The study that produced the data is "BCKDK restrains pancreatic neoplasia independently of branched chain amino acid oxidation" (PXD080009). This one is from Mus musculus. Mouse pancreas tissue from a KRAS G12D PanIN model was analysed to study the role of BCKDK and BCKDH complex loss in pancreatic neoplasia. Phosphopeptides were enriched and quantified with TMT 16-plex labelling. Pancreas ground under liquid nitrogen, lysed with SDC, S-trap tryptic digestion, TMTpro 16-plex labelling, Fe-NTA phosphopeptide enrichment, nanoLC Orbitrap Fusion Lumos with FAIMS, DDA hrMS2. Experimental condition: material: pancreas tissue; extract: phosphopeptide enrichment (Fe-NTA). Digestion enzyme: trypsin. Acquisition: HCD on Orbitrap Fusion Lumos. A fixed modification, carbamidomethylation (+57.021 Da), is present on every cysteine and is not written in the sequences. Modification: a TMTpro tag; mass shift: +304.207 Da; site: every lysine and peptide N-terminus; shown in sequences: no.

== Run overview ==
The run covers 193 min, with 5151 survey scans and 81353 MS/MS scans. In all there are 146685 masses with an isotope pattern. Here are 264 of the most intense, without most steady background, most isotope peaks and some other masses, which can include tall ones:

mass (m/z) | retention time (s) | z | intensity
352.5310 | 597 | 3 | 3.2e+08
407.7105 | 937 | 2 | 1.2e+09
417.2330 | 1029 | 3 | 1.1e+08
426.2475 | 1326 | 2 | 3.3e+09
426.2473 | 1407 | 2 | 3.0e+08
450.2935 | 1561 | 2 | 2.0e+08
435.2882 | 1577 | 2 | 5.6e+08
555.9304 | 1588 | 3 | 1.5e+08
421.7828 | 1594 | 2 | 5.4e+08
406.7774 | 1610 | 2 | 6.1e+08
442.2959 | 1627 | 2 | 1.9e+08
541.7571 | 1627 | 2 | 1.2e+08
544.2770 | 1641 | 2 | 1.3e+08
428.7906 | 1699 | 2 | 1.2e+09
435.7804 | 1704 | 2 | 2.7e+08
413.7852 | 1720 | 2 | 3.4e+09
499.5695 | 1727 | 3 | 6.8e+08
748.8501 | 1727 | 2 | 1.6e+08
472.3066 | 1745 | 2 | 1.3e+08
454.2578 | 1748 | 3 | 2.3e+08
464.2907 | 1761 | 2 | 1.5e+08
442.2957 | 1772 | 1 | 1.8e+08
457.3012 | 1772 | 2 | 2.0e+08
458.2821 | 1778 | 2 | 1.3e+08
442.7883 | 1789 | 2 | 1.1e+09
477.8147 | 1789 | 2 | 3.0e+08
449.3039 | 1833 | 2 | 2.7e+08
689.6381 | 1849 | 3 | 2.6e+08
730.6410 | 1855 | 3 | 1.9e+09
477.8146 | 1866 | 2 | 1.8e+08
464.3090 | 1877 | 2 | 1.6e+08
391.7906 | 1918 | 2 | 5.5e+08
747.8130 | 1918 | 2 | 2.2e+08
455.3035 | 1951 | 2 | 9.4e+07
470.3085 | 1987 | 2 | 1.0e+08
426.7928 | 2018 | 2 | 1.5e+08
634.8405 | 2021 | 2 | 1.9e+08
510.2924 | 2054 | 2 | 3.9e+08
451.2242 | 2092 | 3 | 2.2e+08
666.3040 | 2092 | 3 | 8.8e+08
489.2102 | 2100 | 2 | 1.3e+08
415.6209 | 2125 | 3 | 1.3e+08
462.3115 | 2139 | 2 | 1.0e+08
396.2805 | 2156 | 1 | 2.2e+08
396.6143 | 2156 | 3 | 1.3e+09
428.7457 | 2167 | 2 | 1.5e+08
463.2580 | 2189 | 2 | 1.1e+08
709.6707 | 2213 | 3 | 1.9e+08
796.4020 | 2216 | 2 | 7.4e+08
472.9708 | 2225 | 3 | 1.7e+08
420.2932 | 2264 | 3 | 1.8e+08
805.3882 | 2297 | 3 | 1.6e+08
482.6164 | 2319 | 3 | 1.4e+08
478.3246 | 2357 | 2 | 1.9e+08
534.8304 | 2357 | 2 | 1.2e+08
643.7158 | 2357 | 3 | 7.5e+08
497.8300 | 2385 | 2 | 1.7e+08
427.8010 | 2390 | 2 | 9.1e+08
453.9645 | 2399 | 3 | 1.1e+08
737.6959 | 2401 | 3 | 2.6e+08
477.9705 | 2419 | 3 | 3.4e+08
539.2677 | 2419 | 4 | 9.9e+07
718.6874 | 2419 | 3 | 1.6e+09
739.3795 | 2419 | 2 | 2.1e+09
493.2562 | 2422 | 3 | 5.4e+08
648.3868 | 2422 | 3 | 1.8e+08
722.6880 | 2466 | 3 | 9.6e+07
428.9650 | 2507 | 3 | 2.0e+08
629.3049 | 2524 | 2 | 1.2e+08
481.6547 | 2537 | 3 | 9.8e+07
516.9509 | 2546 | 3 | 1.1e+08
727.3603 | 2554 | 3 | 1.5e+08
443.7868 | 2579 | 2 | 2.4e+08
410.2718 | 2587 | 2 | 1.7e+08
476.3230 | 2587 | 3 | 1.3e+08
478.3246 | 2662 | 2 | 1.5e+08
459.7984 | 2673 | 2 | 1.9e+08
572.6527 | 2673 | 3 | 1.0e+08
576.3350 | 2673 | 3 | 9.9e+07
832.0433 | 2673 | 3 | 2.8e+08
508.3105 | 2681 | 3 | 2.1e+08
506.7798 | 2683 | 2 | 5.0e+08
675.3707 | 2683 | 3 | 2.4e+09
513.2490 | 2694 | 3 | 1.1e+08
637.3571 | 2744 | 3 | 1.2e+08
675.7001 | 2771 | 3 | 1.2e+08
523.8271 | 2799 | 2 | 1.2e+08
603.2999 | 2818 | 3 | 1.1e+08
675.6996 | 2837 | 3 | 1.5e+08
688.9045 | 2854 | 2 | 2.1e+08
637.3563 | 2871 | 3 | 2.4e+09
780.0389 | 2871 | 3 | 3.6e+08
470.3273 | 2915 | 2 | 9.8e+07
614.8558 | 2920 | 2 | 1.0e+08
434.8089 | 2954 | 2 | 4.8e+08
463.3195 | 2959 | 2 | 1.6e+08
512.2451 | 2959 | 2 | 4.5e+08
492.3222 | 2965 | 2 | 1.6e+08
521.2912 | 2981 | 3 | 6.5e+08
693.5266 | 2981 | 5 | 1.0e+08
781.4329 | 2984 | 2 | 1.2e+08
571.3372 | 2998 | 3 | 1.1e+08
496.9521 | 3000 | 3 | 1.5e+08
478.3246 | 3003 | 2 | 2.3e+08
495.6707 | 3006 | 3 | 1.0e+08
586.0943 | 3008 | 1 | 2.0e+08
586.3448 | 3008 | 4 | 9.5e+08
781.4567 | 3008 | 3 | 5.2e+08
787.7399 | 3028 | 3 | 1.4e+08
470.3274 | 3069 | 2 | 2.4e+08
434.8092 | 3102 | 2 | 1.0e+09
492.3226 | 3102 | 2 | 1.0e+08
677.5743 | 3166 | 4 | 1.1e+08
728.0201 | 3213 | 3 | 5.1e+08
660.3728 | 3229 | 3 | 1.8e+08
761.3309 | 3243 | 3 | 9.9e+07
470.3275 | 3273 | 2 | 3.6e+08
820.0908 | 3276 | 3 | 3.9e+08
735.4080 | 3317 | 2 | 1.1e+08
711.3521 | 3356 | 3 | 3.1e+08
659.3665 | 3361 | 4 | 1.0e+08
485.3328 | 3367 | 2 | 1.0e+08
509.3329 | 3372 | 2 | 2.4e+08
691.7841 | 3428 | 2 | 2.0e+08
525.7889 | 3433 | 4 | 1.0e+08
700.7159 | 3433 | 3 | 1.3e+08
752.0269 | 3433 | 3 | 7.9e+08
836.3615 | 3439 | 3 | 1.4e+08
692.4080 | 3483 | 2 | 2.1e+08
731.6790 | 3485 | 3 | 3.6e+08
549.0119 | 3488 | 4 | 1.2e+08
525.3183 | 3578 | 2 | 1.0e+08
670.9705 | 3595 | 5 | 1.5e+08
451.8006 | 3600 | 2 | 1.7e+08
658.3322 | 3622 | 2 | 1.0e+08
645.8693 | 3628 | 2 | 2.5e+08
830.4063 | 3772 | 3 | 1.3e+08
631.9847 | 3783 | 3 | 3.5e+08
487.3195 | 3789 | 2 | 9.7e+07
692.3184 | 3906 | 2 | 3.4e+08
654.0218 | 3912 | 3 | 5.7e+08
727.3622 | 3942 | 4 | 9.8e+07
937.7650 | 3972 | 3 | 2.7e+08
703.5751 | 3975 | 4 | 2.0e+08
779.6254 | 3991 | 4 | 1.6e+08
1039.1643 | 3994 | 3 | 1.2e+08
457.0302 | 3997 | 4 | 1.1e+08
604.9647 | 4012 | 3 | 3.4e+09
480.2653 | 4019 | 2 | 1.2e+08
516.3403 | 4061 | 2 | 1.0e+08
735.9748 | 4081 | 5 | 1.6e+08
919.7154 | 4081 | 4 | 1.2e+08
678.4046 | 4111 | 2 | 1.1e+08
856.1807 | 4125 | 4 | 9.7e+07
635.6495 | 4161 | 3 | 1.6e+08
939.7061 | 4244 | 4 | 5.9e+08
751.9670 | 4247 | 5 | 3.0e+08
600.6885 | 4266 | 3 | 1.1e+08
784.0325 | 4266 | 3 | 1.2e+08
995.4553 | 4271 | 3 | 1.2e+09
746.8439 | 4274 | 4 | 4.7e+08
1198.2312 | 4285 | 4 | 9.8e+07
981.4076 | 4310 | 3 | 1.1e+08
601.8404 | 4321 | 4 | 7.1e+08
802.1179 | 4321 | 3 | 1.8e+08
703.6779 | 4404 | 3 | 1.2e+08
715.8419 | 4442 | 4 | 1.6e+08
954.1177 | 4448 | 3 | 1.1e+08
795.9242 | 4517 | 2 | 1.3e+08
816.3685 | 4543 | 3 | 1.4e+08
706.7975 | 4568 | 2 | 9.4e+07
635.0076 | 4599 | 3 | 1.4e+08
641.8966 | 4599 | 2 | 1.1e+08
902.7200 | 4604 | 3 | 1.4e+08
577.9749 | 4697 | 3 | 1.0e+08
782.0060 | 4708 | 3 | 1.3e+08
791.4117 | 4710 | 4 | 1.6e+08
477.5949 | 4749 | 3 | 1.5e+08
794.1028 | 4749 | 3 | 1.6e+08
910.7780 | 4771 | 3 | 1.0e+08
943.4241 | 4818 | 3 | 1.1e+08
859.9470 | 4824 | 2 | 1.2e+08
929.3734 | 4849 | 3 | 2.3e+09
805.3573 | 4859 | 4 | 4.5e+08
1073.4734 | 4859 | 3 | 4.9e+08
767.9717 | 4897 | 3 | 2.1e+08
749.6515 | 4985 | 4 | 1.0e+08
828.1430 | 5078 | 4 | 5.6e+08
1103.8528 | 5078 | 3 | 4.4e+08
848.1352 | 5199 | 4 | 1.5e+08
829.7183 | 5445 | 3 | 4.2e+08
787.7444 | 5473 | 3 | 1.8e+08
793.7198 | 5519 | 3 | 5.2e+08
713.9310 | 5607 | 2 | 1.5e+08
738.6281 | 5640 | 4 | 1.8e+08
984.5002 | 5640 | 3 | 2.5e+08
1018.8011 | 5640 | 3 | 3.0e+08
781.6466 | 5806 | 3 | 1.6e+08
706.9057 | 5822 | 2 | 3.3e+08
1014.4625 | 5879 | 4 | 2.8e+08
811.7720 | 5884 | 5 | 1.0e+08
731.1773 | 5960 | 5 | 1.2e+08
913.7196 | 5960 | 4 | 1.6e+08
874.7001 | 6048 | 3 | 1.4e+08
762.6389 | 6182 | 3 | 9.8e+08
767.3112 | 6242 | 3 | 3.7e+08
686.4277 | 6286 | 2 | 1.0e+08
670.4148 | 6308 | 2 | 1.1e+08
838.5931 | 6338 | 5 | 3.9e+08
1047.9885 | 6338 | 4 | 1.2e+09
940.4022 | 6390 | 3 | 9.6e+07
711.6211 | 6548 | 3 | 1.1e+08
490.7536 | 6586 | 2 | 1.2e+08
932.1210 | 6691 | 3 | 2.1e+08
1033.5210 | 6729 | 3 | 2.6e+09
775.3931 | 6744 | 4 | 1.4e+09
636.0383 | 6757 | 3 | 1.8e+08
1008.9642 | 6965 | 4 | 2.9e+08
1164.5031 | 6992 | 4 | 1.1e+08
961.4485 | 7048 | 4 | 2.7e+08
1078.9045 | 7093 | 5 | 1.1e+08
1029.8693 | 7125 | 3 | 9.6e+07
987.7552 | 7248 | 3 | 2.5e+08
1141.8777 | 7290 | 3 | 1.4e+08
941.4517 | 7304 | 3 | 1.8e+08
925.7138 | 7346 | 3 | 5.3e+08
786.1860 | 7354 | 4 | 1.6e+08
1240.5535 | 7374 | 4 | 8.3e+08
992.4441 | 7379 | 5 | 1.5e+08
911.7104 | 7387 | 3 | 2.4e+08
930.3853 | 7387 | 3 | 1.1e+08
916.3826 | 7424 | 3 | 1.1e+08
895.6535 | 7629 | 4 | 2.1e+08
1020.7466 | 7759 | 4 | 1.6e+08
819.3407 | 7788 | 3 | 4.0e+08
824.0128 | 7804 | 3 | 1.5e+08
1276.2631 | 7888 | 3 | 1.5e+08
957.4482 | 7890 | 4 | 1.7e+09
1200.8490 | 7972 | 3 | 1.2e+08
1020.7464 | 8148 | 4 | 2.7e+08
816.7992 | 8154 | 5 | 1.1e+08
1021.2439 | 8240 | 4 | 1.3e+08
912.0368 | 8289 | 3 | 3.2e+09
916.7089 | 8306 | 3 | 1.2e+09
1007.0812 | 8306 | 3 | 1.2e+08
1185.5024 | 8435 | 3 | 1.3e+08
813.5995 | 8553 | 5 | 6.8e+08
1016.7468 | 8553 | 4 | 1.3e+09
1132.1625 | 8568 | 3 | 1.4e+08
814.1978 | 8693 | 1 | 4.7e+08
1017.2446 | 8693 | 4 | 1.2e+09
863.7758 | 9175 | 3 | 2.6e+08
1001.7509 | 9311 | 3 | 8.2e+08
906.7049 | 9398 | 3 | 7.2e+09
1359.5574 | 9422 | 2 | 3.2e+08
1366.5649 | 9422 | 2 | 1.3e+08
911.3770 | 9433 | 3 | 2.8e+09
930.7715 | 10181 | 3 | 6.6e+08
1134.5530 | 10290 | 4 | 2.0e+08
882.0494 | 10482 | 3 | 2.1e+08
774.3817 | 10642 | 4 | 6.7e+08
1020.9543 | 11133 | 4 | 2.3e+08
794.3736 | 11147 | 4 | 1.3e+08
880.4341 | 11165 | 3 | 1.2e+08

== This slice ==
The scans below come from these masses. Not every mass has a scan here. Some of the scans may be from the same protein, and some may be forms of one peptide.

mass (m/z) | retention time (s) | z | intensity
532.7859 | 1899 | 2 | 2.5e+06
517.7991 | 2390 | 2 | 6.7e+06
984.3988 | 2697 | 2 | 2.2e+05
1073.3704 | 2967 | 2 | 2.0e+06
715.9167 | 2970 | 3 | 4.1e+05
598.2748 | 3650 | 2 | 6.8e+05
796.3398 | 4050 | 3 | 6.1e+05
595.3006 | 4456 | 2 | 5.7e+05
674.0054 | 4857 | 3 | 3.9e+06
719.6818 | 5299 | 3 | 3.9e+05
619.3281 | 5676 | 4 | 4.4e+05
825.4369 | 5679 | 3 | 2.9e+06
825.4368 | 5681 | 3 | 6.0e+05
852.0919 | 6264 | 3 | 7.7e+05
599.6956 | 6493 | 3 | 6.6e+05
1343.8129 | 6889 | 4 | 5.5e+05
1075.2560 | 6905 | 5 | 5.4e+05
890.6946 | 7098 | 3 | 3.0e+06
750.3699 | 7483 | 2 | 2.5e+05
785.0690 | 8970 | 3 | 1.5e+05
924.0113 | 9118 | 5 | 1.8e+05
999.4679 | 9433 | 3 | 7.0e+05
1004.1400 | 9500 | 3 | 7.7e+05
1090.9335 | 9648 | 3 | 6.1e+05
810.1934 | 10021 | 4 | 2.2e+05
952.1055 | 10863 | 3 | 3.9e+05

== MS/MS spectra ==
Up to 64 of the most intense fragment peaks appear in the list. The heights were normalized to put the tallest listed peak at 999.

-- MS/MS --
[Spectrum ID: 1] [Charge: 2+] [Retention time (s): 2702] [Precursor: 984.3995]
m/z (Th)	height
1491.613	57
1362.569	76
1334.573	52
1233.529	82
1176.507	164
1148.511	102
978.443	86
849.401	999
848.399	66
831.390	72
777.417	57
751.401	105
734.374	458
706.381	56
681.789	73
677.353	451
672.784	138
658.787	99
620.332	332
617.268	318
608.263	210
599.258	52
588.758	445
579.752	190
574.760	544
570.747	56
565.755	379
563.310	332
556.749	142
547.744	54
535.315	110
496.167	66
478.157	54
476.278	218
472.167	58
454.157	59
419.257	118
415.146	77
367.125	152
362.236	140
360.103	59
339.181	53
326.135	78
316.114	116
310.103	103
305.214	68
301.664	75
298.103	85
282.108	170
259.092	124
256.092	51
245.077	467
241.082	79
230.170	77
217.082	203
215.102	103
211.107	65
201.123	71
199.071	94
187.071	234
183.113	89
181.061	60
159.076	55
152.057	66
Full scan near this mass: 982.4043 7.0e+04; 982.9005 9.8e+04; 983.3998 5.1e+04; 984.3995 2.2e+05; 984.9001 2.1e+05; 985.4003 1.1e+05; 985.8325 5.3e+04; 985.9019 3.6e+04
Match: GGGSGGGDES[Dehydrated]EGEEVDED
Estimated confidence: moderate
Other possibilities: GGGSGGGDESE[Dehydrated]GEEVDED - very weak
The doubt is over which residue is modified.
Protein: Transcriptional regulator protein Pur-beta (Purb, O35295)
Ions assigned (best match): 159.076 internal-EG-CO, 181.061 internal-ES[Dehydrated]-H2O, 187.071 internal-EG, 199.071 internal-ES[Dehydrated], 215.102 internal-VD, 241.082 internal-EE-H2O, 245.077 y2-H2O+, 256.092 internal-S[Dehydrated]EG, 259.092 internal-EE, 298.103 internal-EGE-H2O, 305.214 cleaved tag, 316.114 internal-EGE, 360.103 y3-H2O+, 362.236 b1+, 419.257 b2+, 476.278 b3+, 535.315 a4+, 563.310 b4+, 620.332 b5+, 677.353 b6+, 706.381 a7+, 734.374 b7+, 831.390 b8-H2O+, 849.401 b8+, 978.443 b9+, 1148.511 a11+, 1176.507 b11+, 1233.529 b12+, 1334.573 a13+, 1362.569 b13+, 1491.613 b14+

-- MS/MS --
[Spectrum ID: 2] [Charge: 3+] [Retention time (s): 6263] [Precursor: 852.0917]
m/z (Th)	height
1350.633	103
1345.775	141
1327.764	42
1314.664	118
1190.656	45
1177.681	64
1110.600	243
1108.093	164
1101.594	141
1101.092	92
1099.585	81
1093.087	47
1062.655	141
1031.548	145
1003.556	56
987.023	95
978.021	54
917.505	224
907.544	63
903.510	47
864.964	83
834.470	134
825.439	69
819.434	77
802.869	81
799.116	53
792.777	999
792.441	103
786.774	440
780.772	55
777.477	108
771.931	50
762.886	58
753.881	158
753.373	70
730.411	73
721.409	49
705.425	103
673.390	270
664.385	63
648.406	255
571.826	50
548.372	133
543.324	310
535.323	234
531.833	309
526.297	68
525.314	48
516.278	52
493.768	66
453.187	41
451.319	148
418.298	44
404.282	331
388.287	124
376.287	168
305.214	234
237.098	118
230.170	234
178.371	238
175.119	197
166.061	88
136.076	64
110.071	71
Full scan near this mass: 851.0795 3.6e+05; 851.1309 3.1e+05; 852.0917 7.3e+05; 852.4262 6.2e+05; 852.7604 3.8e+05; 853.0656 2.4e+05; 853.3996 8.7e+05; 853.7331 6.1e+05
Match: VMLGET[Phospho]NPADS[Phospho]KPGTIR
Estimated confidence: very strong
Protein: Nucleoside diphosphate kinase A (Nme1, P15532) (or a close relative)
Ions assigned: 175.119 y1+, 305.214 cleaved tag, 376.287 a1+, 404.282 b1+, 525.314 y5-H2O+, 526.297 y5-NH3+, 535.323 b2+, 543.324 y5+, 648.406 b3+, 664.385 y10-H3PO4++, 705.425 b4+, 721.409 y11-H3PO4++, 819.434 parent-H3PO4+++, 834.470 b5+, 917.505 b6-H3PO4+, 1031.548 b7-H3PO4+, 1314.664 b10-H3PO4+, 1327.764 y10-H3PO4+

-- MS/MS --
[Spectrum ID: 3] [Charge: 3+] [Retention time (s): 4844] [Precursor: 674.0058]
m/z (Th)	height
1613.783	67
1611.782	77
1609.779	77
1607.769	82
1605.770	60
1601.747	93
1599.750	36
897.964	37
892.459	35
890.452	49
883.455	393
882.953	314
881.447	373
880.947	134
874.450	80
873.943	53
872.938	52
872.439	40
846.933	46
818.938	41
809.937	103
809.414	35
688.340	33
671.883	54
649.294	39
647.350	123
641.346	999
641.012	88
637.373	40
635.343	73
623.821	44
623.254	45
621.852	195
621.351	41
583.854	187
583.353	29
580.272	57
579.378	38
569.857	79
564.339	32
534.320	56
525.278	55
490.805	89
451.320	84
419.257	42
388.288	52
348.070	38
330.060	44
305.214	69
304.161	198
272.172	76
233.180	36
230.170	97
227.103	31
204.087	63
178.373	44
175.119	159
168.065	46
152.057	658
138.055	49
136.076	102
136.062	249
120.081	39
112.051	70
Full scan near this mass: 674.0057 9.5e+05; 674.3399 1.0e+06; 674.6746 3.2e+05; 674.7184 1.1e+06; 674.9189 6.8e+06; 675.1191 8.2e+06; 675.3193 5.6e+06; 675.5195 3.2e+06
Match: NSSTFKS[Phospho]FEER
Estimated confidence: strong
Protein: Tumor protein D53 (Tpd52l1, O54818)
Ions assigned: 120.081 F immonium, 175.119 y1+, 304.161 y2+, 305.214 cleaved tag, 419.257 b1+, 580.272 y4+, 637.373 b6++, 641.346 parent-H3PO4+++, 649.294 y5-H3PO4+, 671.883 b7-H3PO4++, 809.937 b9-H3PO4++, 1601.747 y10+

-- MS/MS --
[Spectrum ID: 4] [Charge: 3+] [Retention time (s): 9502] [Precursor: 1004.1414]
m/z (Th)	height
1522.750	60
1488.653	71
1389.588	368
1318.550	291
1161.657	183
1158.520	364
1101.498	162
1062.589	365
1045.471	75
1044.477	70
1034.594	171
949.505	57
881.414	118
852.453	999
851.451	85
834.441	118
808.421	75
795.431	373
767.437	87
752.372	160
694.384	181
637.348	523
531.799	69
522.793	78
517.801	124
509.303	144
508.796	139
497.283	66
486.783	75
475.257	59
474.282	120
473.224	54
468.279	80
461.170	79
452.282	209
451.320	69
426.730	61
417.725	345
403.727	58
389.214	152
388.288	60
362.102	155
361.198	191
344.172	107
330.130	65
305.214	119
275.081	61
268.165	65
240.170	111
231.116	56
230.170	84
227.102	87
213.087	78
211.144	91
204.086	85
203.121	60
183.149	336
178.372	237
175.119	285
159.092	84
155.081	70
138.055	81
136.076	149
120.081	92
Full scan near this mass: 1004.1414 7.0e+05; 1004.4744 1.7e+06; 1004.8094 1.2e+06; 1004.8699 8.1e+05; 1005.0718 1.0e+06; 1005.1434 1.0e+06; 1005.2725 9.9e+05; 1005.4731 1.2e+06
Match: FGQGTGPIVMDDVACGGYEDYLWR
Estimated confidence: very strong
Protein: Scavenger receptor cysteine-rich domain-containing protein DMBT1 (Dmbt1, Q60997)
Ions assigned: 120.081 F immonium, 136.076 Y immonium, 155.081 internal-GP, 159.092 W immonium, 175.119 y1+, 183.149 internal-PI-CO, 203.121 internal-VM-CO, 211.144 internal-PI, 231.116 internal-VM, 268.165 internal-GPI, 275.081 internal-CGG, 305.214 cleaved tag, 330.130 internal-DDV, 344.172 y2-NH3+, 361.198 y2+, 362.102 internal-MDD, 452.282 b1+, 461.170 internal-VMDD, 474.282 y3+, 509.303 b2+, 637.348 y4+, 694.384 b4+, 752.372 y5+, 767.437 a5+, 795.431 b5+, 834.441 b6-H2O+, 852.453 b6+, 881.414 y6+, 949.505 b7+, 1034.594 a8+, 1044.477 y7+, 1045.471 y7+ isotope, 1062.589 b8+, 1101.498 y8+, 1158.520 y9+, 1161.657 b9+, 1318.550 y10+, 1389.588 y11+, 1488.653 y12+, 1522.750 b12+

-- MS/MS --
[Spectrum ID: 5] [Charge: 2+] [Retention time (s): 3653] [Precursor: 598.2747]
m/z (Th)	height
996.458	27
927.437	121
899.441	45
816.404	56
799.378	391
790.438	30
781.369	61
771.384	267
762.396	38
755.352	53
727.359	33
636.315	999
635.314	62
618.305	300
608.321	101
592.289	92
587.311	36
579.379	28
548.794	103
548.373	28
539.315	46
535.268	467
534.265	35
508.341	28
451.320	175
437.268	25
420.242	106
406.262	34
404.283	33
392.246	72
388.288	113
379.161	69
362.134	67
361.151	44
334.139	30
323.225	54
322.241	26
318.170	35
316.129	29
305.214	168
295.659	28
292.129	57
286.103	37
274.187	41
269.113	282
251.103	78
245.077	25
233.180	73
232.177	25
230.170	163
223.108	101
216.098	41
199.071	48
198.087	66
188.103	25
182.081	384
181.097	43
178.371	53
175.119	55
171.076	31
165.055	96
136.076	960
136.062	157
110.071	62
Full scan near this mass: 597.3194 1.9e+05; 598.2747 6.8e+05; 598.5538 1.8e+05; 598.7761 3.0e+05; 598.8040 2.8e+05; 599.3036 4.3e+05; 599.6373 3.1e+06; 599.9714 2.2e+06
Match: DDTYQSY
Estimated confidence: very strong
Protein: Scavenger receptor cysteine-rich domain-containing protein DMBT1 (Dmbt1, Q60997)
Ions assigned: 136.076 Y immonium, 182.081 y1+, 188.103 internal-QS-CO, 198.087 internal-QS-H2O, 216.098 internal-QS, 251.103 y2-H2O+, 269.113 y2+, 292.129 internal-YQ, 305.214 cleaved tag, 379.161 y3-H2O+, 392.246 a1+, 420.242 b1+, 535.268 b2+, 608.321 a3+, 618.305 b3-H2O+, 636.315 b3+, 771.384 a4+, 781.369 b4-H2O+, 799.378 b4+, 899.441 a5+, 927.437 b5+, 996.458 b6-H2O+

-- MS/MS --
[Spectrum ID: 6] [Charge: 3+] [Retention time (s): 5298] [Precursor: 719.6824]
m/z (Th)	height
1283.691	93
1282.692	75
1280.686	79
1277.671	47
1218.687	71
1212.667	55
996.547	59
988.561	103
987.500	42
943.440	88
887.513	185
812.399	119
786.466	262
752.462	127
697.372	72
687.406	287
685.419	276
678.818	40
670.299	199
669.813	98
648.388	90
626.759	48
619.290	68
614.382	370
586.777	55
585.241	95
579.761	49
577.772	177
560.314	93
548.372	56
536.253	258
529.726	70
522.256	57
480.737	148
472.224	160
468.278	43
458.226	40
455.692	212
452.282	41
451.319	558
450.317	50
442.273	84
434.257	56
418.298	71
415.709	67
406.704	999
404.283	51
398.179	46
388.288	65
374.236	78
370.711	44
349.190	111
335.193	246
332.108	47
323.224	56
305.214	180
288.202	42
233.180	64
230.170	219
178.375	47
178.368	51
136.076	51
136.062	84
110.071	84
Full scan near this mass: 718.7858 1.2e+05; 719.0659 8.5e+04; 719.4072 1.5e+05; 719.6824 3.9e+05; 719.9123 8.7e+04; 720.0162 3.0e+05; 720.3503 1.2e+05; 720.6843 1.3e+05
Match: S[Phospho]WHDMQTTTAYK
Estimated confidence: very strong
Protein: Tumor protein D53 (Tpd52l1, O54818)
Ions assigned: 110.071 H immonium, 136.076 Y immonium, 305.214 cleaved tag, 349.190 b3-H3PO4++, 398.179 b3++, 406.704 b4-H3PO4++, 451.319 y1+, 455.692 b4++, 472.224 b5-H3PO4++, 536.253 b6-H3PO4++, 560.314 b2-H3PO4+, 585.241 b6++, 586.777 b7-H3PO4++, 614.382 y2+, 626.759 b7-H2O++, 685.419 y3+, 697.372 b3-H3PO4+, 786.466 y4+, 812.399 b4-H3PO4+, 887.513 y5+, 943.440 b5-H3PO4+, 988.561 y6+

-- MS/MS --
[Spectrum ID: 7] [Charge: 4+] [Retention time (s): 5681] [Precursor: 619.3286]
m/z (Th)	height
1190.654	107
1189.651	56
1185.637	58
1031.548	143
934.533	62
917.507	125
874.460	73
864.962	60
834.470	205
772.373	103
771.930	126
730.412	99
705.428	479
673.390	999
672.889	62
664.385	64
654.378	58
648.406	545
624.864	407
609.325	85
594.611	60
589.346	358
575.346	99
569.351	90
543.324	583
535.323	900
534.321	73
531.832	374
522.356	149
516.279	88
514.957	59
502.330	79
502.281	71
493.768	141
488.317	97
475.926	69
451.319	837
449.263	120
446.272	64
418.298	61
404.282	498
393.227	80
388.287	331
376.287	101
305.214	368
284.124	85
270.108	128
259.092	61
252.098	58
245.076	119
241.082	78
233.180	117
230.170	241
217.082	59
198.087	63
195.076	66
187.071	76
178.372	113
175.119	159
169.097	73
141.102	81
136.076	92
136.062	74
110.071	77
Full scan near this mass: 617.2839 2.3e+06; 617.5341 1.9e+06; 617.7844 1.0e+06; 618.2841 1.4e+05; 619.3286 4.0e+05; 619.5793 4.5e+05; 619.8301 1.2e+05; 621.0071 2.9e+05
Against scan 2, this peptide measures about 79.97 Da lighter. The peaks in common include scan 2's b1+, b2+, b3+, b4+, b5+, y1+ and y5+.
Match: VMLGET[Phospho]NPADSKPGTIR
Estimated confidence: very strong
Protein: Nucleoside diphosphate kinase A (Nme1, P15532) (or a close relative)
Ions assigned: 141.102 internal-PA-CO, 169.097 internal-PA, 175.119 y1+, 187.071 internal-GE, 284.124 internal-PAD, 305.214 cleaved tag, 376.287 a1+, 404.282 b1+, 446.272 y4+, 449.263 y10+++, 488.317 y6++, 531.832 y7++, 535.323 b2+, 543.324 y5+, 589.346 y8++, 624.864 y9++, 648.406 b3+, 664.385 y10-H2O++, 673.390 y10++, 705.428 b4+, 730.412 y11++, 771.930 y12-H3PO4++, 834.470 b5+, 864.962 y14-H3PO4++, 917.507 b6-H3PO4+, 1031.548 b7-H3PO4+

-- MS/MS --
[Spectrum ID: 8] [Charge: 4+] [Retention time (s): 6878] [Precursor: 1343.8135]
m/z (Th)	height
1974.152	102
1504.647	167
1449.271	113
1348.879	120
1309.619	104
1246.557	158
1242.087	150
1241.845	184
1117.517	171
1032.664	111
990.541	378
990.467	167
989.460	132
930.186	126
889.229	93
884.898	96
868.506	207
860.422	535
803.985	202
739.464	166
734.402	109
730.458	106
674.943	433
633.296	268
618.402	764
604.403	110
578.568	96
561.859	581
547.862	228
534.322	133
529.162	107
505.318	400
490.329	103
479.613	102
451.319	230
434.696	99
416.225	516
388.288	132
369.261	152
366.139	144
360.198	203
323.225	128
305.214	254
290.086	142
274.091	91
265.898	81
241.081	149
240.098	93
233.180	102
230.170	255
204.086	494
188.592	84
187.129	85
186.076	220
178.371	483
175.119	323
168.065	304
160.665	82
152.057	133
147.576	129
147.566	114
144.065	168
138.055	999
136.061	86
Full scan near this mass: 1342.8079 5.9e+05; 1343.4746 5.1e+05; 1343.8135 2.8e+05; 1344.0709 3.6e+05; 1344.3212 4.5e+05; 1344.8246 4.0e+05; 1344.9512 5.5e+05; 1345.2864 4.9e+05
Match: KQSGLLLEEEEDGKEDS[Phospho]GGS[Phospho]S[Phospho]S[Phospho]EEDEEEQEGGLGSENAR
Estimated confidence: moderate
Protein: Craniofacial development protein 1 (Cfdp1, O88271), if the peptide is right
Ions assigned: 175.119 y1+, 305.214 cleaved tag, 360.198 y3+, 369.261 b1++, 490.329 internal-GK, 505.318 b4++, 561.859 b5++, 618.402 b6++, 633.296 y6+, 674.943 b7++, 730.458 b8-H2O++, 734.402 internal-EDGK, 739.464 b8++, 803.985 b9++, 860.422 y9+, 868.506 b10++, 989.460 y10+, 990.541 b12++, 1117.517 y11+, 1246.557 y12+, 1348.879 b7+, 1504.647 y14+

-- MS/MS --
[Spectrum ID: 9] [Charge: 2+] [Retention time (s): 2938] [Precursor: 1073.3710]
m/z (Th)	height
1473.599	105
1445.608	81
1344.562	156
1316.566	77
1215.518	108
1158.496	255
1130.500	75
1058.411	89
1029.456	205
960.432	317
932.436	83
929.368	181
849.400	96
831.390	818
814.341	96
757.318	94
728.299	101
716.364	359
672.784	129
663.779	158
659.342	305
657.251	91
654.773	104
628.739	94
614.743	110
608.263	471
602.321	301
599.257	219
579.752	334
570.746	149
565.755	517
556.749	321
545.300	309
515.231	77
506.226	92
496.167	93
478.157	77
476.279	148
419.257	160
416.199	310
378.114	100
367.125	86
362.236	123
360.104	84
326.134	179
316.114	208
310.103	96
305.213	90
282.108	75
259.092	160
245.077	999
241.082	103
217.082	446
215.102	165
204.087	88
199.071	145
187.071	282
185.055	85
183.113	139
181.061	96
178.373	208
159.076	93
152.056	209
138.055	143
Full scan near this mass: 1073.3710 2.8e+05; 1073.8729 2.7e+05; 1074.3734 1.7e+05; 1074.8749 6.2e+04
Match: GGGS[Phospho]GGGDES[Phospho]EGEEVDED
Estimated confidence: very strong
Protein: Transcriptional regulator protein Pur-beta (Purb, O35295)
Ions assigned: 245.077 y2-H2O+, 305.213 cleaved tag, 316.114 internal-EGE, 360.104 y3-H2O+, 362.236 b1+, 378.114 y3+, 419.257 b2+, 476.279 b3+, 545.300 b4-H3PO4+, 602.321 b5-H3PO4+, 659.342 b6-H3PO4+, 716.364 b7-H3PO4+, 757.318 b6+, 814.341 b7+, 831.390 b8-H3PO4+, 929.368 b8+, 960.432 b9-H3PO4+, 1058.411 b9+

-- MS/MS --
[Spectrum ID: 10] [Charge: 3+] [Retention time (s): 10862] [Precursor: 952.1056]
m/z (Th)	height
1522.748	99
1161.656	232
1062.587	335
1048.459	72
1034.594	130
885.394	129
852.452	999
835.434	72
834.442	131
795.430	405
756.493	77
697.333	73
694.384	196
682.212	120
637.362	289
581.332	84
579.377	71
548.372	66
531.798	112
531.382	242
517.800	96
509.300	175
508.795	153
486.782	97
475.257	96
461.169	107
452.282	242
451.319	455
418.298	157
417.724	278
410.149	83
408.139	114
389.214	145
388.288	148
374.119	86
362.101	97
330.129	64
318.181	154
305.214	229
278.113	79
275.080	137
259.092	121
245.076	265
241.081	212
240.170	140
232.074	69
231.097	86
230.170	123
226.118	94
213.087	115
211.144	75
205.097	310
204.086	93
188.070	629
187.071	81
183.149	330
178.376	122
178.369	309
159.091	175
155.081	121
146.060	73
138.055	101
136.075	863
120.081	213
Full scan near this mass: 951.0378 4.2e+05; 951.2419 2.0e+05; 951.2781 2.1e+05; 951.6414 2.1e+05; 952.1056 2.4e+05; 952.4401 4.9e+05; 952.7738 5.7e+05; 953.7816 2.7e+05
Compared with scan 4, the neutral mass is about 156.11 Da lighter. Shared peaks include scan 4's b1+, b2+, b4+, b5+, b6+, b8+, b9+ and b12+. Shifted by that mass: scan 4's y2+ to 205.097 (y1+ here), y3+ to 318.181 (y2+ here).
Match: FGQGTGPIVMDDVACGGYEDYLW
Estimated confidence: very strong
Protein: Scavenger receptor cysteine-rich domain-containing protein DMBT1 (Dmbt1, Q60997)
Ions assigned: 120.081 F immonium, 136.075 Y immonium, 155.081 internal-GP, 159.091 W immonium, 183.149 internal-PI-CO, 205.097 y1+, 211.144 internal-PI, 232.074 internal-AC, 245.076 internal-ED, 275.080 internal-CGG, 278.113 internal-GGY, 305.214 cleaved tag, 318.181 y2+, 330.129 internal-DDV, 362.101 internal-MDD, 408.139 internal-YED, 452.282 b1+, 461.169 internal-VMDD, 509.300 b2+, 637.362 b3+, 694.384 b4+, 795.430 b5+, 834.442 b6-H2O+, 852.452 b6+, 1034.594 a8+, 1062.587 b8+, 1161.656 b9+, 1522.748 b12+

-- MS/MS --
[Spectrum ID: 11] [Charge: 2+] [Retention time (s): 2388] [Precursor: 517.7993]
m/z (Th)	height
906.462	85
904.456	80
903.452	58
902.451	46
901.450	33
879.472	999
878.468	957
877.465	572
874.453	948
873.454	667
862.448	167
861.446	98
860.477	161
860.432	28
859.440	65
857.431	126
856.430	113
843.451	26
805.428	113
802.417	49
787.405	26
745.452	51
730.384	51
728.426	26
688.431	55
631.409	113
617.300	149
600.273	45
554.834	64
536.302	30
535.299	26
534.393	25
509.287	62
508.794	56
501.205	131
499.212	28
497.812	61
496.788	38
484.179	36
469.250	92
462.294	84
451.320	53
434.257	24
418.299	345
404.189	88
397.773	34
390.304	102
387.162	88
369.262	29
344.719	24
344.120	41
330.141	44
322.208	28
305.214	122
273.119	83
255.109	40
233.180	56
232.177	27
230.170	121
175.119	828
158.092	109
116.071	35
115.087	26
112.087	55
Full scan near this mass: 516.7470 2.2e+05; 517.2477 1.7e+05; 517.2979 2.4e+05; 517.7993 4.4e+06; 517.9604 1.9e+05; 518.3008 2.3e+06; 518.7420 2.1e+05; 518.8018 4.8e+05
Match: LVNGGDR
Estimated confidence: very strong
Protein: Scavenger receptor cysteine-rich domain-containing protein DMBT1 (Dmbt1, Q60997)
Ions assigned: 112.087 R-NH3 immonium, 158.092 y1-NH3+, 175.119 y1+, 273.119 y2-NH3+, 305.214 cleaved tag, 330.141 y3-NH3+, 344.120 internal-NGGD, 387.162 y4-NH3+, 390.304 a1+, 404.189 y4+, 418.299 b1+, 501.205 y5-NH3+, 508.794 parent-H2O++, 509.287 parent-NH3++, 600.273 y6-NH3+, 617.300 y6+, 631.409 b3+, 688.431 b4+, 728.426 b5-NH3+, 745.452 b5+, 843.451 b6-NH3+, 860.477 b6+

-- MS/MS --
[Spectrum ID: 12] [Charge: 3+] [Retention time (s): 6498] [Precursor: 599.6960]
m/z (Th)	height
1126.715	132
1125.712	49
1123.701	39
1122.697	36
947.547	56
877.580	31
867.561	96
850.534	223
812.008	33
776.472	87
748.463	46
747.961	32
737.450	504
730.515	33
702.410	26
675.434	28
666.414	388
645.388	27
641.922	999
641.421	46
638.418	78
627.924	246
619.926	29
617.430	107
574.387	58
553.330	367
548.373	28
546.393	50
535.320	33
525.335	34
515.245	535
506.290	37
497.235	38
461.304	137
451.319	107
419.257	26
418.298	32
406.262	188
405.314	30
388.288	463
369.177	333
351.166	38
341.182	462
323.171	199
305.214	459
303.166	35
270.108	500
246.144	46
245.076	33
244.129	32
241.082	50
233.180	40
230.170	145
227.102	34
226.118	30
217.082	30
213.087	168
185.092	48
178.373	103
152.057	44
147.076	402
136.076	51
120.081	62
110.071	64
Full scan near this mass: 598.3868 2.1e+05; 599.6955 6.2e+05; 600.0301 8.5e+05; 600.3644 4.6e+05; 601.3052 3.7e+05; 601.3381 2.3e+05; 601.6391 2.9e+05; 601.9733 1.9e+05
Match: TFIAIKPDGVQ
Estimated confidence: very strong
Protein: Nucleoside diphosphate kinase A (Nme1, P15532) (or a close relative)
Ions assigned: 120.081 F immonium, 147.076 y1+, 185.092 internal-PD-CO, 213.087 internal-PD, 246.144 y2+, 270.108 internal-PDG, 303.166 y3+, 305.214 cleaved tag, 369.177 internal-PDGV, 406.262 b1+, 497.235 y5-H2O+, 515.245 y5+, 525.335 a2+, 535.320 b2-H2O+, 546.393 internal-IK, 553.330 b2+, 617.430 internal-AIK, 638.418 a3+, 641.922 b6++, 645.388 internal-KPD, 666.414 b3+, 702.410 internal-KPDG, 730.515 internal-IAIK, 737.450 b4+, 747.961 b8++, 748.463 b8++ isotope, 776.472 b9++, 850.534 b5+, 947.547 y6+

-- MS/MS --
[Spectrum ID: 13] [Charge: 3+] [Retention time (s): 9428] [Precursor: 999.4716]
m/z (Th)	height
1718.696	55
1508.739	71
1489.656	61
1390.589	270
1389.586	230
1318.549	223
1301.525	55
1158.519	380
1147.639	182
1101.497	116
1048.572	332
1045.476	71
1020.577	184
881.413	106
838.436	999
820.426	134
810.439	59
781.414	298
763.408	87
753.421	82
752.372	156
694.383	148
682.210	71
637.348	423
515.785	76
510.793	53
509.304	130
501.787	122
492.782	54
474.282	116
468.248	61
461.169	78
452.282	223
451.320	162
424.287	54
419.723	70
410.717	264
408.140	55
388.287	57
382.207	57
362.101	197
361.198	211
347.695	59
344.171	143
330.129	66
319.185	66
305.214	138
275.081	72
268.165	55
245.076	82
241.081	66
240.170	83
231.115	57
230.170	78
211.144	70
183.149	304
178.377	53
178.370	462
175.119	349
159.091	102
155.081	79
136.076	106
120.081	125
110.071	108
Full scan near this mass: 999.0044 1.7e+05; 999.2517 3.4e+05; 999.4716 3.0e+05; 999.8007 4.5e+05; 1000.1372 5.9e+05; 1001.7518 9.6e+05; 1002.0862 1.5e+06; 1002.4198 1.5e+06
Match: FGQGSGPIVMDDVACGGYEDYLWR
Estimated confidence: strong
Protein: Scavenger receptor cysteine-rich domain-containing protein DMBT1 (Dmbt1, Q60997)
Ions assigned: 120.081 F immonium, 136.076 Y immonium, 155.081 internal-GP, 159.091 W immonium, 175.119 y1+, 183.149 internal-PI-CO, 211.144 internal-PI, 231.115 internal-VM, 245.076 internal-ED, 268.165 internal-GPI, 275.081 internal-CGG, 305.214 cleaved tag, 330.129 internal-DDV, 344.171 y2-NH3+, 361.198 y2+, 362.101 internal-MDD, 408.140 internal-YED, 424.287 a1+, 452.282 b1+, 461.169 internal-VMDD, 474.282 y3+, 509.304 b2+, 637.348 y4+, 694.383 b4+, 752.372 y5+, 753.421 a5+, 763.408 b5-H2O+, 781.414 b5+, 810.439 a6+, 820.426 b6-H2O+, 838.436 b6+, 881.413 y6+, 1020.577 a8+, 1048.572 b8+, 1101.497 y8+, 1147.639 b9+, 1158.519 y9+, 1301.525 y10-NH3+, 1318.549 y10+, 1389.586 y11+, 1390.589 y11+ isotope, 1508.739 b12+, 1718.696 y14+

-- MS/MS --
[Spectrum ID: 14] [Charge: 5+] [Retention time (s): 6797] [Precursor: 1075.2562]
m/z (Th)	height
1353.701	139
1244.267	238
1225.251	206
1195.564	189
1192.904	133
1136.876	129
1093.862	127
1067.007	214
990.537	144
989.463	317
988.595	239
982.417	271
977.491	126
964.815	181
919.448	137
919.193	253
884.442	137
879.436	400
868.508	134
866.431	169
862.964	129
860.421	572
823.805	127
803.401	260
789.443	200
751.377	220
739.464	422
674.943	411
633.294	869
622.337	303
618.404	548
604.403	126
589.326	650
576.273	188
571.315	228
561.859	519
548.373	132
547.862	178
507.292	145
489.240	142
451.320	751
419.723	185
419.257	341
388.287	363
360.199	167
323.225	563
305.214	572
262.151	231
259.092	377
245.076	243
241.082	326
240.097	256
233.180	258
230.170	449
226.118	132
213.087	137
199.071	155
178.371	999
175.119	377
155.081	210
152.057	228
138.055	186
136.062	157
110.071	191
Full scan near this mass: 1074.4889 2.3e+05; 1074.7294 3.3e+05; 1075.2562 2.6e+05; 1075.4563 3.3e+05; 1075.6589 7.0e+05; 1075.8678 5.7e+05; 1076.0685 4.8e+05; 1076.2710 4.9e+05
Match: KQSGLLLEEEEDGKEDS[Phospho]GGS[Phospho]S[Phospho]S[Phospho]EEDEEEQEGGLGSENAR
Estimated confidence: moderate
Protein: Craniofacial development protein 1 (Cfdp1, O88271), if the peptide is right
Ions assigned: 175.119 y1+, 305.214 cleaved tag, 360.199 y3+, 489.240 y4+, 561.859 b5++, 576.273 y5+, 618.404 b6++, 633.294 y6+, 674.943 b7++, 739.464 b8++, 803.401 y8+, 823.805 b14+++, 860.421 y9+, 868.508 b10++, 989.463 y10+, 990.537 b12++

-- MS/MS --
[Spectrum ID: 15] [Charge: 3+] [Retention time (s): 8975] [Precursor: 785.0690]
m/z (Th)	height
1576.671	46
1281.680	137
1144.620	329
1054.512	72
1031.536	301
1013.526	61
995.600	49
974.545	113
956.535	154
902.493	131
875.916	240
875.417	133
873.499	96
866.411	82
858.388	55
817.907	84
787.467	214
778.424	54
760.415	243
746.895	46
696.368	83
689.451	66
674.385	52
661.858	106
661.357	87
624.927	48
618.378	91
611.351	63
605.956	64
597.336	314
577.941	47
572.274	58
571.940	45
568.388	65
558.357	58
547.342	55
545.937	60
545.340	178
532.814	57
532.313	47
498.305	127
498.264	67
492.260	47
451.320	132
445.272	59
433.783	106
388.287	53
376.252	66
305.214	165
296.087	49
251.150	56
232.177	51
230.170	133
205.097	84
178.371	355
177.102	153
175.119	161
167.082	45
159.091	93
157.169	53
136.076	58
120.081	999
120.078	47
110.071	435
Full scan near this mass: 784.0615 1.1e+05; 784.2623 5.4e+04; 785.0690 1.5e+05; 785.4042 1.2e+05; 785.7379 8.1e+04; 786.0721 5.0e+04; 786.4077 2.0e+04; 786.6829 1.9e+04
Match: AS[Phospho]LSDLTHLEDIEGLTVR
Estimated confidence: strong
Other possibilities: ASLS[Phospho]DLTHLEDIEGLTVR - very weak
The doubt is over which residue is modified.
Protein: E3 ubiquitin-protein ligase rififylin (Rffl, Q6ZQM0)
Ions assigned (best match): 110.071 H immonium, 175.119 y1+, 305.214 cleaved tag, 376.252 b1+, 445.272 b2-H3PO4+, 545.340 y5+, 558.357 b3-H3PO4+, 674.385 y6+, 760.415 b5-H3PO4+, 787.467 y7+, 858.388 b5+, 873.499 b6-H3PO4+, 902.493 y8+, 974.545 b7-H3PO4+, 1013.526 y9-H2O+, 1031.536 y9+, 1054.512 b7-H2O+, 1144.620 y10+, 1281.680 y11+

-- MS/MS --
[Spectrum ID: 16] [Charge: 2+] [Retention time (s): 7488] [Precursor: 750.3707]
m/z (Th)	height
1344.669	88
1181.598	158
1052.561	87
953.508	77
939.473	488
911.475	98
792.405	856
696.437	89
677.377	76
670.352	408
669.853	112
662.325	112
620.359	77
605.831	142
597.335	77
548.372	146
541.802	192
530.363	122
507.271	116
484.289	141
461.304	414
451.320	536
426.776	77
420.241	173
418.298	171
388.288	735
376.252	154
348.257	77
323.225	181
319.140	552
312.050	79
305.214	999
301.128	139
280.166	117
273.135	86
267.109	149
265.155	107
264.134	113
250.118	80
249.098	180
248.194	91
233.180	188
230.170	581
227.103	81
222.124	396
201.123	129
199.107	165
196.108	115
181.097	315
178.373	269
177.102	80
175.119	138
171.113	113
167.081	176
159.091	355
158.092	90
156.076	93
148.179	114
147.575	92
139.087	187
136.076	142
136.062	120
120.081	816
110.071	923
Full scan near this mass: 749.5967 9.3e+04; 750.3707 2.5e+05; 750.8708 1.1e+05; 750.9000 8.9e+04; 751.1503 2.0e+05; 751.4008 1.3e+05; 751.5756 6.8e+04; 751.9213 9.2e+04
Match: DSLGDFIEHY
Estimated confidence: very strong
Protein: Transcriptional regulator protein Pur-beta (Purb, O35295)
Ions assigned: 110.071 H immonium, 120.081 F immonium, 136.076 Y immonium, 301.128 y2-H2O+, 305.214 cleaved tag, 319.140 y2+, 420.241 b1+, 507.271 b2+, 620.359 b3+, 677.377 b4+, 792.405 b5+, 911.475 a6+, 939.473 b6+, 1052.561 b7+, 1181.598 b8+

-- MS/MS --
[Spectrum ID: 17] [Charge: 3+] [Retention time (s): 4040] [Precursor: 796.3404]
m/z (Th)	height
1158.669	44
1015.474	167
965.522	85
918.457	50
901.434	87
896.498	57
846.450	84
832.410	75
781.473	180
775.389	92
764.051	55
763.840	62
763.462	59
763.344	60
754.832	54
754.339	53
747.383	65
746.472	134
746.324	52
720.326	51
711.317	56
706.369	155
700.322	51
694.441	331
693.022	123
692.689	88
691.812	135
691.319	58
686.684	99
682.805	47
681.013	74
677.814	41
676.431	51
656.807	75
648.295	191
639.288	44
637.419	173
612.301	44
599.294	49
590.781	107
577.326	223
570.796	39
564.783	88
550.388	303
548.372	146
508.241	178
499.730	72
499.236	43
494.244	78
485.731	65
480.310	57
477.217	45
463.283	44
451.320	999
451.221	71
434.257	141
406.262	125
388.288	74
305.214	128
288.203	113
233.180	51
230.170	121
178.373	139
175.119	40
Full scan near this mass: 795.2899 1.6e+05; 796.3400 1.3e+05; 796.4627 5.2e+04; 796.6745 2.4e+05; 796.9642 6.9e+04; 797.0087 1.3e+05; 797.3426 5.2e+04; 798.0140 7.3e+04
Match: TGNES[Phospho]GS[Phospho]NLS[Phospho]DSGSVK
Estimated confidence: strong
Protein: CAP-Gly domain-containing linker protein 2 (Clip2, Q9Z0H8)
Ions assigned: 305.214 cleaved tag, 406.262 b1+, 451.320 y1+, 463.283 b2+, 550.388 y2+, 577.326 b3+, 637.419 y3+, 676.431 y4-H2O+, 694.441 y4+, 706.369 b4+, 763.462 y5-H2O+, 775.389 b5-H3PO4+, 781.473 y5+, 832.410 b6-H3PO4+, 896.498 y6+, 965.522 y7-H3PO4+

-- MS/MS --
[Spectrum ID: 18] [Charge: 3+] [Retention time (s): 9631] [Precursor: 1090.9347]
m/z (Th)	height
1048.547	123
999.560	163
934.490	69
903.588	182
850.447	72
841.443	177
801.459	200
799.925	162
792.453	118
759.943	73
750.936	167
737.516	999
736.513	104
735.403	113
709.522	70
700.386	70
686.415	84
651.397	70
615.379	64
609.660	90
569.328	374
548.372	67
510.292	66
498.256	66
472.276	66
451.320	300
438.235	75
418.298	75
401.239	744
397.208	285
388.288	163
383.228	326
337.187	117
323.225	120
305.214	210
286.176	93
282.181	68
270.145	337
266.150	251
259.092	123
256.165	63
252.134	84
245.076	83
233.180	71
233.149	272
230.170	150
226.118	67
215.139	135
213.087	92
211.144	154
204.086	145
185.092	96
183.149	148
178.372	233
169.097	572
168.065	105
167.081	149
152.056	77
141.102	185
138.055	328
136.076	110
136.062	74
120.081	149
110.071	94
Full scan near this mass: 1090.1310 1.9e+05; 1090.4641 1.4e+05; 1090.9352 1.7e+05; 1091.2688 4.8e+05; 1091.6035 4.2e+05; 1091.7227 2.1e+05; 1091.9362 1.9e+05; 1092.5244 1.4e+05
Match: KPS[Phospho]PTQAAETPALDLPLPSVPAPATL
Estimated confidence: strong
Other possibilities: KPSPT[Phospho]QAAETPALDLPLPSVPAPATL - very weak
The doubt is over which residue is modified.
Protein: Negative elongation factor B (Nelfb, Q8C4Y3)
Ions assigned (best match): 141.102 internal-PA-CO, 167.081 internal-PS-H2O, 169.097 internal-PA, 183.149 internal-LP-CO, 185.092 internal-PS, 211.144 internal-LP, 215.139 y2-H2O+, 233.149 y2+, 252.134 internal-TPA-H2O, 266.150 internal-PAP, 270.145 internal-TPA, 282.181 internal-PAL, 286.176 y3-H2O+, 305.214 cleaved tag, 337.187 internal-PAPA, 383.228 y4-H2O+, 397.208 internal-PALD, 401.239 y4+, 438.235 internal-PAPAT, 472.276 y5+, 510.292 internal-PALDL, 569.328 y6+, 615.379 b6-H3PO4++, 686.415 b8-H3PO4++, 709.522 a1+, 735.403 b8++, 737.516 b1+, 750.936 b9-H3PO4++, 799.925 b9++, 801.459 b10-H3PO4++, 841.443 b10-H2O++, 850.447 b10++, 903.588 b3-H3PO4+, 934.490 b12++, 999.560 b14-H3PO4++, 1048.547 b14++

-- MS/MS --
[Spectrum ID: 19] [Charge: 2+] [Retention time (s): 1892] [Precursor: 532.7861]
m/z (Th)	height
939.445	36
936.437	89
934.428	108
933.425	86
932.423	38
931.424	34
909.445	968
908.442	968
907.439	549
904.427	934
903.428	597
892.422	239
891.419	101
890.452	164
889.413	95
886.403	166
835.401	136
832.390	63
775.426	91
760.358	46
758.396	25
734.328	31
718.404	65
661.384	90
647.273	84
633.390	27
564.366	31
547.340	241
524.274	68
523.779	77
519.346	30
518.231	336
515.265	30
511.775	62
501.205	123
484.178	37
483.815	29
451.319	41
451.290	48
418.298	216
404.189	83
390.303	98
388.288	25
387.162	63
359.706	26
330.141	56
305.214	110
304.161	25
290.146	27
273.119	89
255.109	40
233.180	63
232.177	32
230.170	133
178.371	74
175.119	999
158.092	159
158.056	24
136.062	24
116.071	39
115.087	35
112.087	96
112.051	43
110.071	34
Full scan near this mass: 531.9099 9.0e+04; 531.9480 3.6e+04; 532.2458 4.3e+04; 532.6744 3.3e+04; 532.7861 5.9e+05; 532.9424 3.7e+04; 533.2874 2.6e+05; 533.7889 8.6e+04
Match: LENGGDR
Estimated confidence: very strong
Protein: Scavenger receptor cysteine-rich domain-containing protein DMBT1 (Dmbt1, Q60997)
Ions assigned: 112.087 R-NH3 immonium, 158.092 y1-NH3+, 175.119 y1+, 273.119 y2-NH3+, 290.146 y2+, 305.214 cleaved tag, 330.141 y3-NH3+, 387.162 y4-NH3+, 390.303 a1+, 404.189 y4+, 418.298 b1+, 501.205 y5-NH3+, 518.231 y5+, 519.346 a2+, 523.779 parent-H2O++, 524.274 parent-NH3++, 547.340 b2+, 633.390 a3+, 647.273 y6+, 661.384 b3+, 718.404 b4+, 758.396 b5-NH3+, 775.426 b5+, 890.452 b6+

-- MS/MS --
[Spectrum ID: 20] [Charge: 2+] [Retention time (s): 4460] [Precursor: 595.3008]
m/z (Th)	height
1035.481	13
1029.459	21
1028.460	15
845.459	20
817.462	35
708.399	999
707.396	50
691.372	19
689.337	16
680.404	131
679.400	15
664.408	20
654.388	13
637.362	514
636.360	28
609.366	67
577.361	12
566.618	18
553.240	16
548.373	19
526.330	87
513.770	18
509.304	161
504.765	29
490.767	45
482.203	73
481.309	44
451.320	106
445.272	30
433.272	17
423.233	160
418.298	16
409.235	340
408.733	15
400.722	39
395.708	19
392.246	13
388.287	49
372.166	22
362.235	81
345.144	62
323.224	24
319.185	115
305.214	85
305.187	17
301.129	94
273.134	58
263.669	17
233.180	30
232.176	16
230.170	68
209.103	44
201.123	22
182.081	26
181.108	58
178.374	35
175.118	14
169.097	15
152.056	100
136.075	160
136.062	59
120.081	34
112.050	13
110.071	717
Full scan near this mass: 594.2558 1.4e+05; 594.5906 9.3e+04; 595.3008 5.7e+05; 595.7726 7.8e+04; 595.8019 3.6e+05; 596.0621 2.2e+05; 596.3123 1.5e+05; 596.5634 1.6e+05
Match: GFQAHYY
Estimated confidence: very strong
Protein: Scavenger receptor cysteine-rich domain-containing protein DMBT1 (Dmbt1, Q60997)
Ions assigned: 110.071 H immonium, 120.081 F immonium, 136.075 Y immonium, 181.108 internal-AH-CO, 182.081 y1+, 209.103 internal-AH, 273.134 internal-HY-CO, 301.129 internal-HY, 305.214 cleaved tag, 345.144 y2+, 362.235 b1+, 372.166 internal-AHY, 423.233 b5++, 481.309 a2+, 482.203 y3+, 504.765 b6++, 509.304 b2+, 553.240 y4+, 609.366 a3+, 637.362 b3+, 680.404 a4+, 691.372 b4-NH3+, 708.399 b4+, 817.462 a5+, 845.459 b5+

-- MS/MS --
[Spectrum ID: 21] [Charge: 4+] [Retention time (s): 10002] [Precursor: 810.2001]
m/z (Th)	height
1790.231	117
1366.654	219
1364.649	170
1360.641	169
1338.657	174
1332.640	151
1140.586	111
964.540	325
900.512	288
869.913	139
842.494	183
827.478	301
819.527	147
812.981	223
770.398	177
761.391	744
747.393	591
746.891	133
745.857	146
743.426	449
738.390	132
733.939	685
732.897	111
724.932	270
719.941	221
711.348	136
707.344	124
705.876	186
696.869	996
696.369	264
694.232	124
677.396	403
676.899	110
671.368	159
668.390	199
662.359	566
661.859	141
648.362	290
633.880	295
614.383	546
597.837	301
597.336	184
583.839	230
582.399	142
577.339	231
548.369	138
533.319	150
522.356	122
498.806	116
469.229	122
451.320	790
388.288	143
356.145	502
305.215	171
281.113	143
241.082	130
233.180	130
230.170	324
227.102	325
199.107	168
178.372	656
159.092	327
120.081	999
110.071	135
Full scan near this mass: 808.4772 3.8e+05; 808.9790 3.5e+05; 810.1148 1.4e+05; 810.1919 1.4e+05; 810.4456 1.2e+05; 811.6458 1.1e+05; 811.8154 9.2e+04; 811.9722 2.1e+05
Match: SAEKEISLWFQPEELVEYK
Estimated confidence: very strong
Protein: Nucleoside diphosphate kinase A (Nme1, P15532)
Ions assigned: 120.081 F immonium, 159.092 W immonium, 305.215 cleaved tag, 356.145 internal-PEE, 451.320 y1+, 469.229 internal-PEEL, 577.339 b5++, 614.383 y2+, 633.880 b6++, 668.390 b7-H2O++, 677.396 b7++, 724.932 b8-H2O++, 733.939 b8++, 743.426 y3+, 842.494 y4+, 900.512 b10++, 964.540 b11++

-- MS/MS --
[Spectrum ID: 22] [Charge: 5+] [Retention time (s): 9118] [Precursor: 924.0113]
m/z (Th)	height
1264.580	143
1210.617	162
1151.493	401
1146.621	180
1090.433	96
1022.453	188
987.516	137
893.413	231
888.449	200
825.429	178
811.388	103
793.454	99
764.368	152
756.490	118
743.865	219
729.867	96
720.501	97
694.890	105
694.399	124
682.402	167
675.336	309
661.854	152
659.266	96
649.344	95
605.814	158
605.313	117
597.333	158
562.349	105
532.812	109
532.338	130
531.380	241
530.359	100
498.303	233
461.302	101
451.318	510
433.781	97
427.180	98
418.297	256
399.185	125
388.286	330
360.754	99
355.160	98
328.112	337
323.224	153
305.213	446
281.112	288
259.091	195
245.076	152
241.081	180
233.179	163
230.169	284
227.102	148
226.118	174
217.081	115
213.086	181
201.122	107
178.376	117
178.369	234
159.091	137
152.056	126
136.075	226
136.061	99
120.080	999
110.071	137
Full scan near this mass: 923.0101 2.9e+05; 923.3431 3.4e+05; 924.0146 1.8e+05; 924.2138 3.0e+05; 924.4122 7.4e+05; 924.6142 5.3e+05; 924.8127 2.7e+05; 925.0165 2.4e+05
Match: none found

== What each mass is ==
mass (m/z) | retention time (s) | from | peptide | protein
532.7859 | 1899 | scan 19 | LENGGDR | Dmbt1
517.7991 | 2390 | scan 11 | LVNGGDR | Dmbt1
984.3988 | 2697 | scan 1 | GGGSGGGDES[Dehydrated]EGEEVDED (site uncertain) | Purb
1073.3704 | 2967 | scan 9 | GGGS[Phospho]GGGDES[Phospho]EGEEVDED | Purb
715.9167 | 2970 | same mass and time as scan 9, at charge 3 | GGGS[Phospho]GGGDES[Phospho]EGEEVDED | Purb
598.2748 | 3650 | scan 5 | DDTYQSY | Dmbt1
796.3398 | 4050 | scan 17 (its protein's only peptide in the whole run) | TGNES[Phospho]GS[Phospho]NLS[Phospho]DSGSVK | Clip2 (rests on one peptide)
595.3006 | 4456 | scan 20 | GFQAHYY | Dmbt1
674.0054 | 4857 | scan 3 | NSSTFKS[Phospho]FEER | Tpd52l1
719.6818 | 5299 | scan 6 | S[Phospho]WHDMQTTTAYK | Tpd52l1
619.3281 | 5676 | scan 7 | VMLGET[Phospho]NPADSKPGTIR | Nme1 (or a close relative)
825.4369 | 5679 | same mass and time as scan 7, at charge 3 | VMLGET[Phospho]NPADSKPGTIR | Nme1 (or a close relative)
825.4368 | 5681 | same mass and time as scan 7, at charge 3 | VMLGET[Phospho]NPADSKPGTIR | Nme1 (or a close relative)
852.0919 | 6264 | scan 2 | VMLGET[Phospho]NPADS[Phospho]KPGTIR | Nme1 (or a close relative)
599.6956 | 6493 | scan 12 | TFIAIKPDGVQ | Nme1 (or a close relative)
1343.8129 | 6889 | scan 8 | KQSGLLLEEEEDGKEDS[Phospho]GGS[Phospho]S[Phospho]S[Phospho]EEDEEEQEGGLGSENAR (uncertain) | Cfdp1, if the peptide is right
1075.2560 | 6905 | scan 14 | KQSGLLLEEEEDGKEDS[Phospho]GGS[Phospho]S[Phospho]S[Phospho]EEDEEEQEGGLGSENAR (uncertain) | Cfdp1, if the peptide is right
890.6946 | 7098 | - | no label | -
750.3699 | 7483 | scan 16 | DSLGDFIEHY | Purb
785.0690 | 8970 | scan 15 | AS[Phospho]LSDLTHLEDIEGLTVR (site uncertain) | Rffl
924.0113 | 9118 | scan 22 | no label | -
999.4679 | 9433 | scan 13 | FGQGSGPIVMDDVACGGYEDYLWR | Dmbt1
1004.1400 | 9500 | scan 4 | FGQGTGPIVMDDVACGGYEDYLWR | Dmbt1
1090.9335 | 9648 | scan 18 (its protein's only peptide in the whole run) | KPS[Phospho]PTQAAETPALDLPLPSVPAPATL (site uncertain) | Nelfb (rests on one peptide)
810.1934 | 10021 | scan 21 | SAEKEISLWFQPEELVEYK | Nme1
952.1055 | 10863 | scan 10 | FGQGTGPIVMDDVACGGYEDYLW | Dmbt1

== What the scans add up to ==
- Scans 1, 9 and 16: 2 peptides of Transcriptional regulator protein Pur-beta (Purb, O35295). These scans cover residues 97-106 and 307-324 of its 324 residues.
- Scans 2, 7, 12 and 21: 3 peptides of Nucleoside diphosphate kinase A (Nme1, P15532). These scans cover residues 7-17, 89-105 and 125-143 of its 152 residues. 2 of the peptides could also come from a close relative.
- Scans 3 and 6: 2 peptides of Tumor protein D53 (Tpd52l1, O54818). These scans cover residues 86-97 and 143-153 of its 204 residues.
- Scans 4, 5, 10, 11, 13, 19 and 20: 7 peptides of Scavenger receptor cysteine-rich domain-containing protein DMBT1 (Dmbt1, Q60997). These scans cover residues 39-45, 92-115, 518-541, 743-749, 1124-1130 and 1944-1950 of its 2085 residues.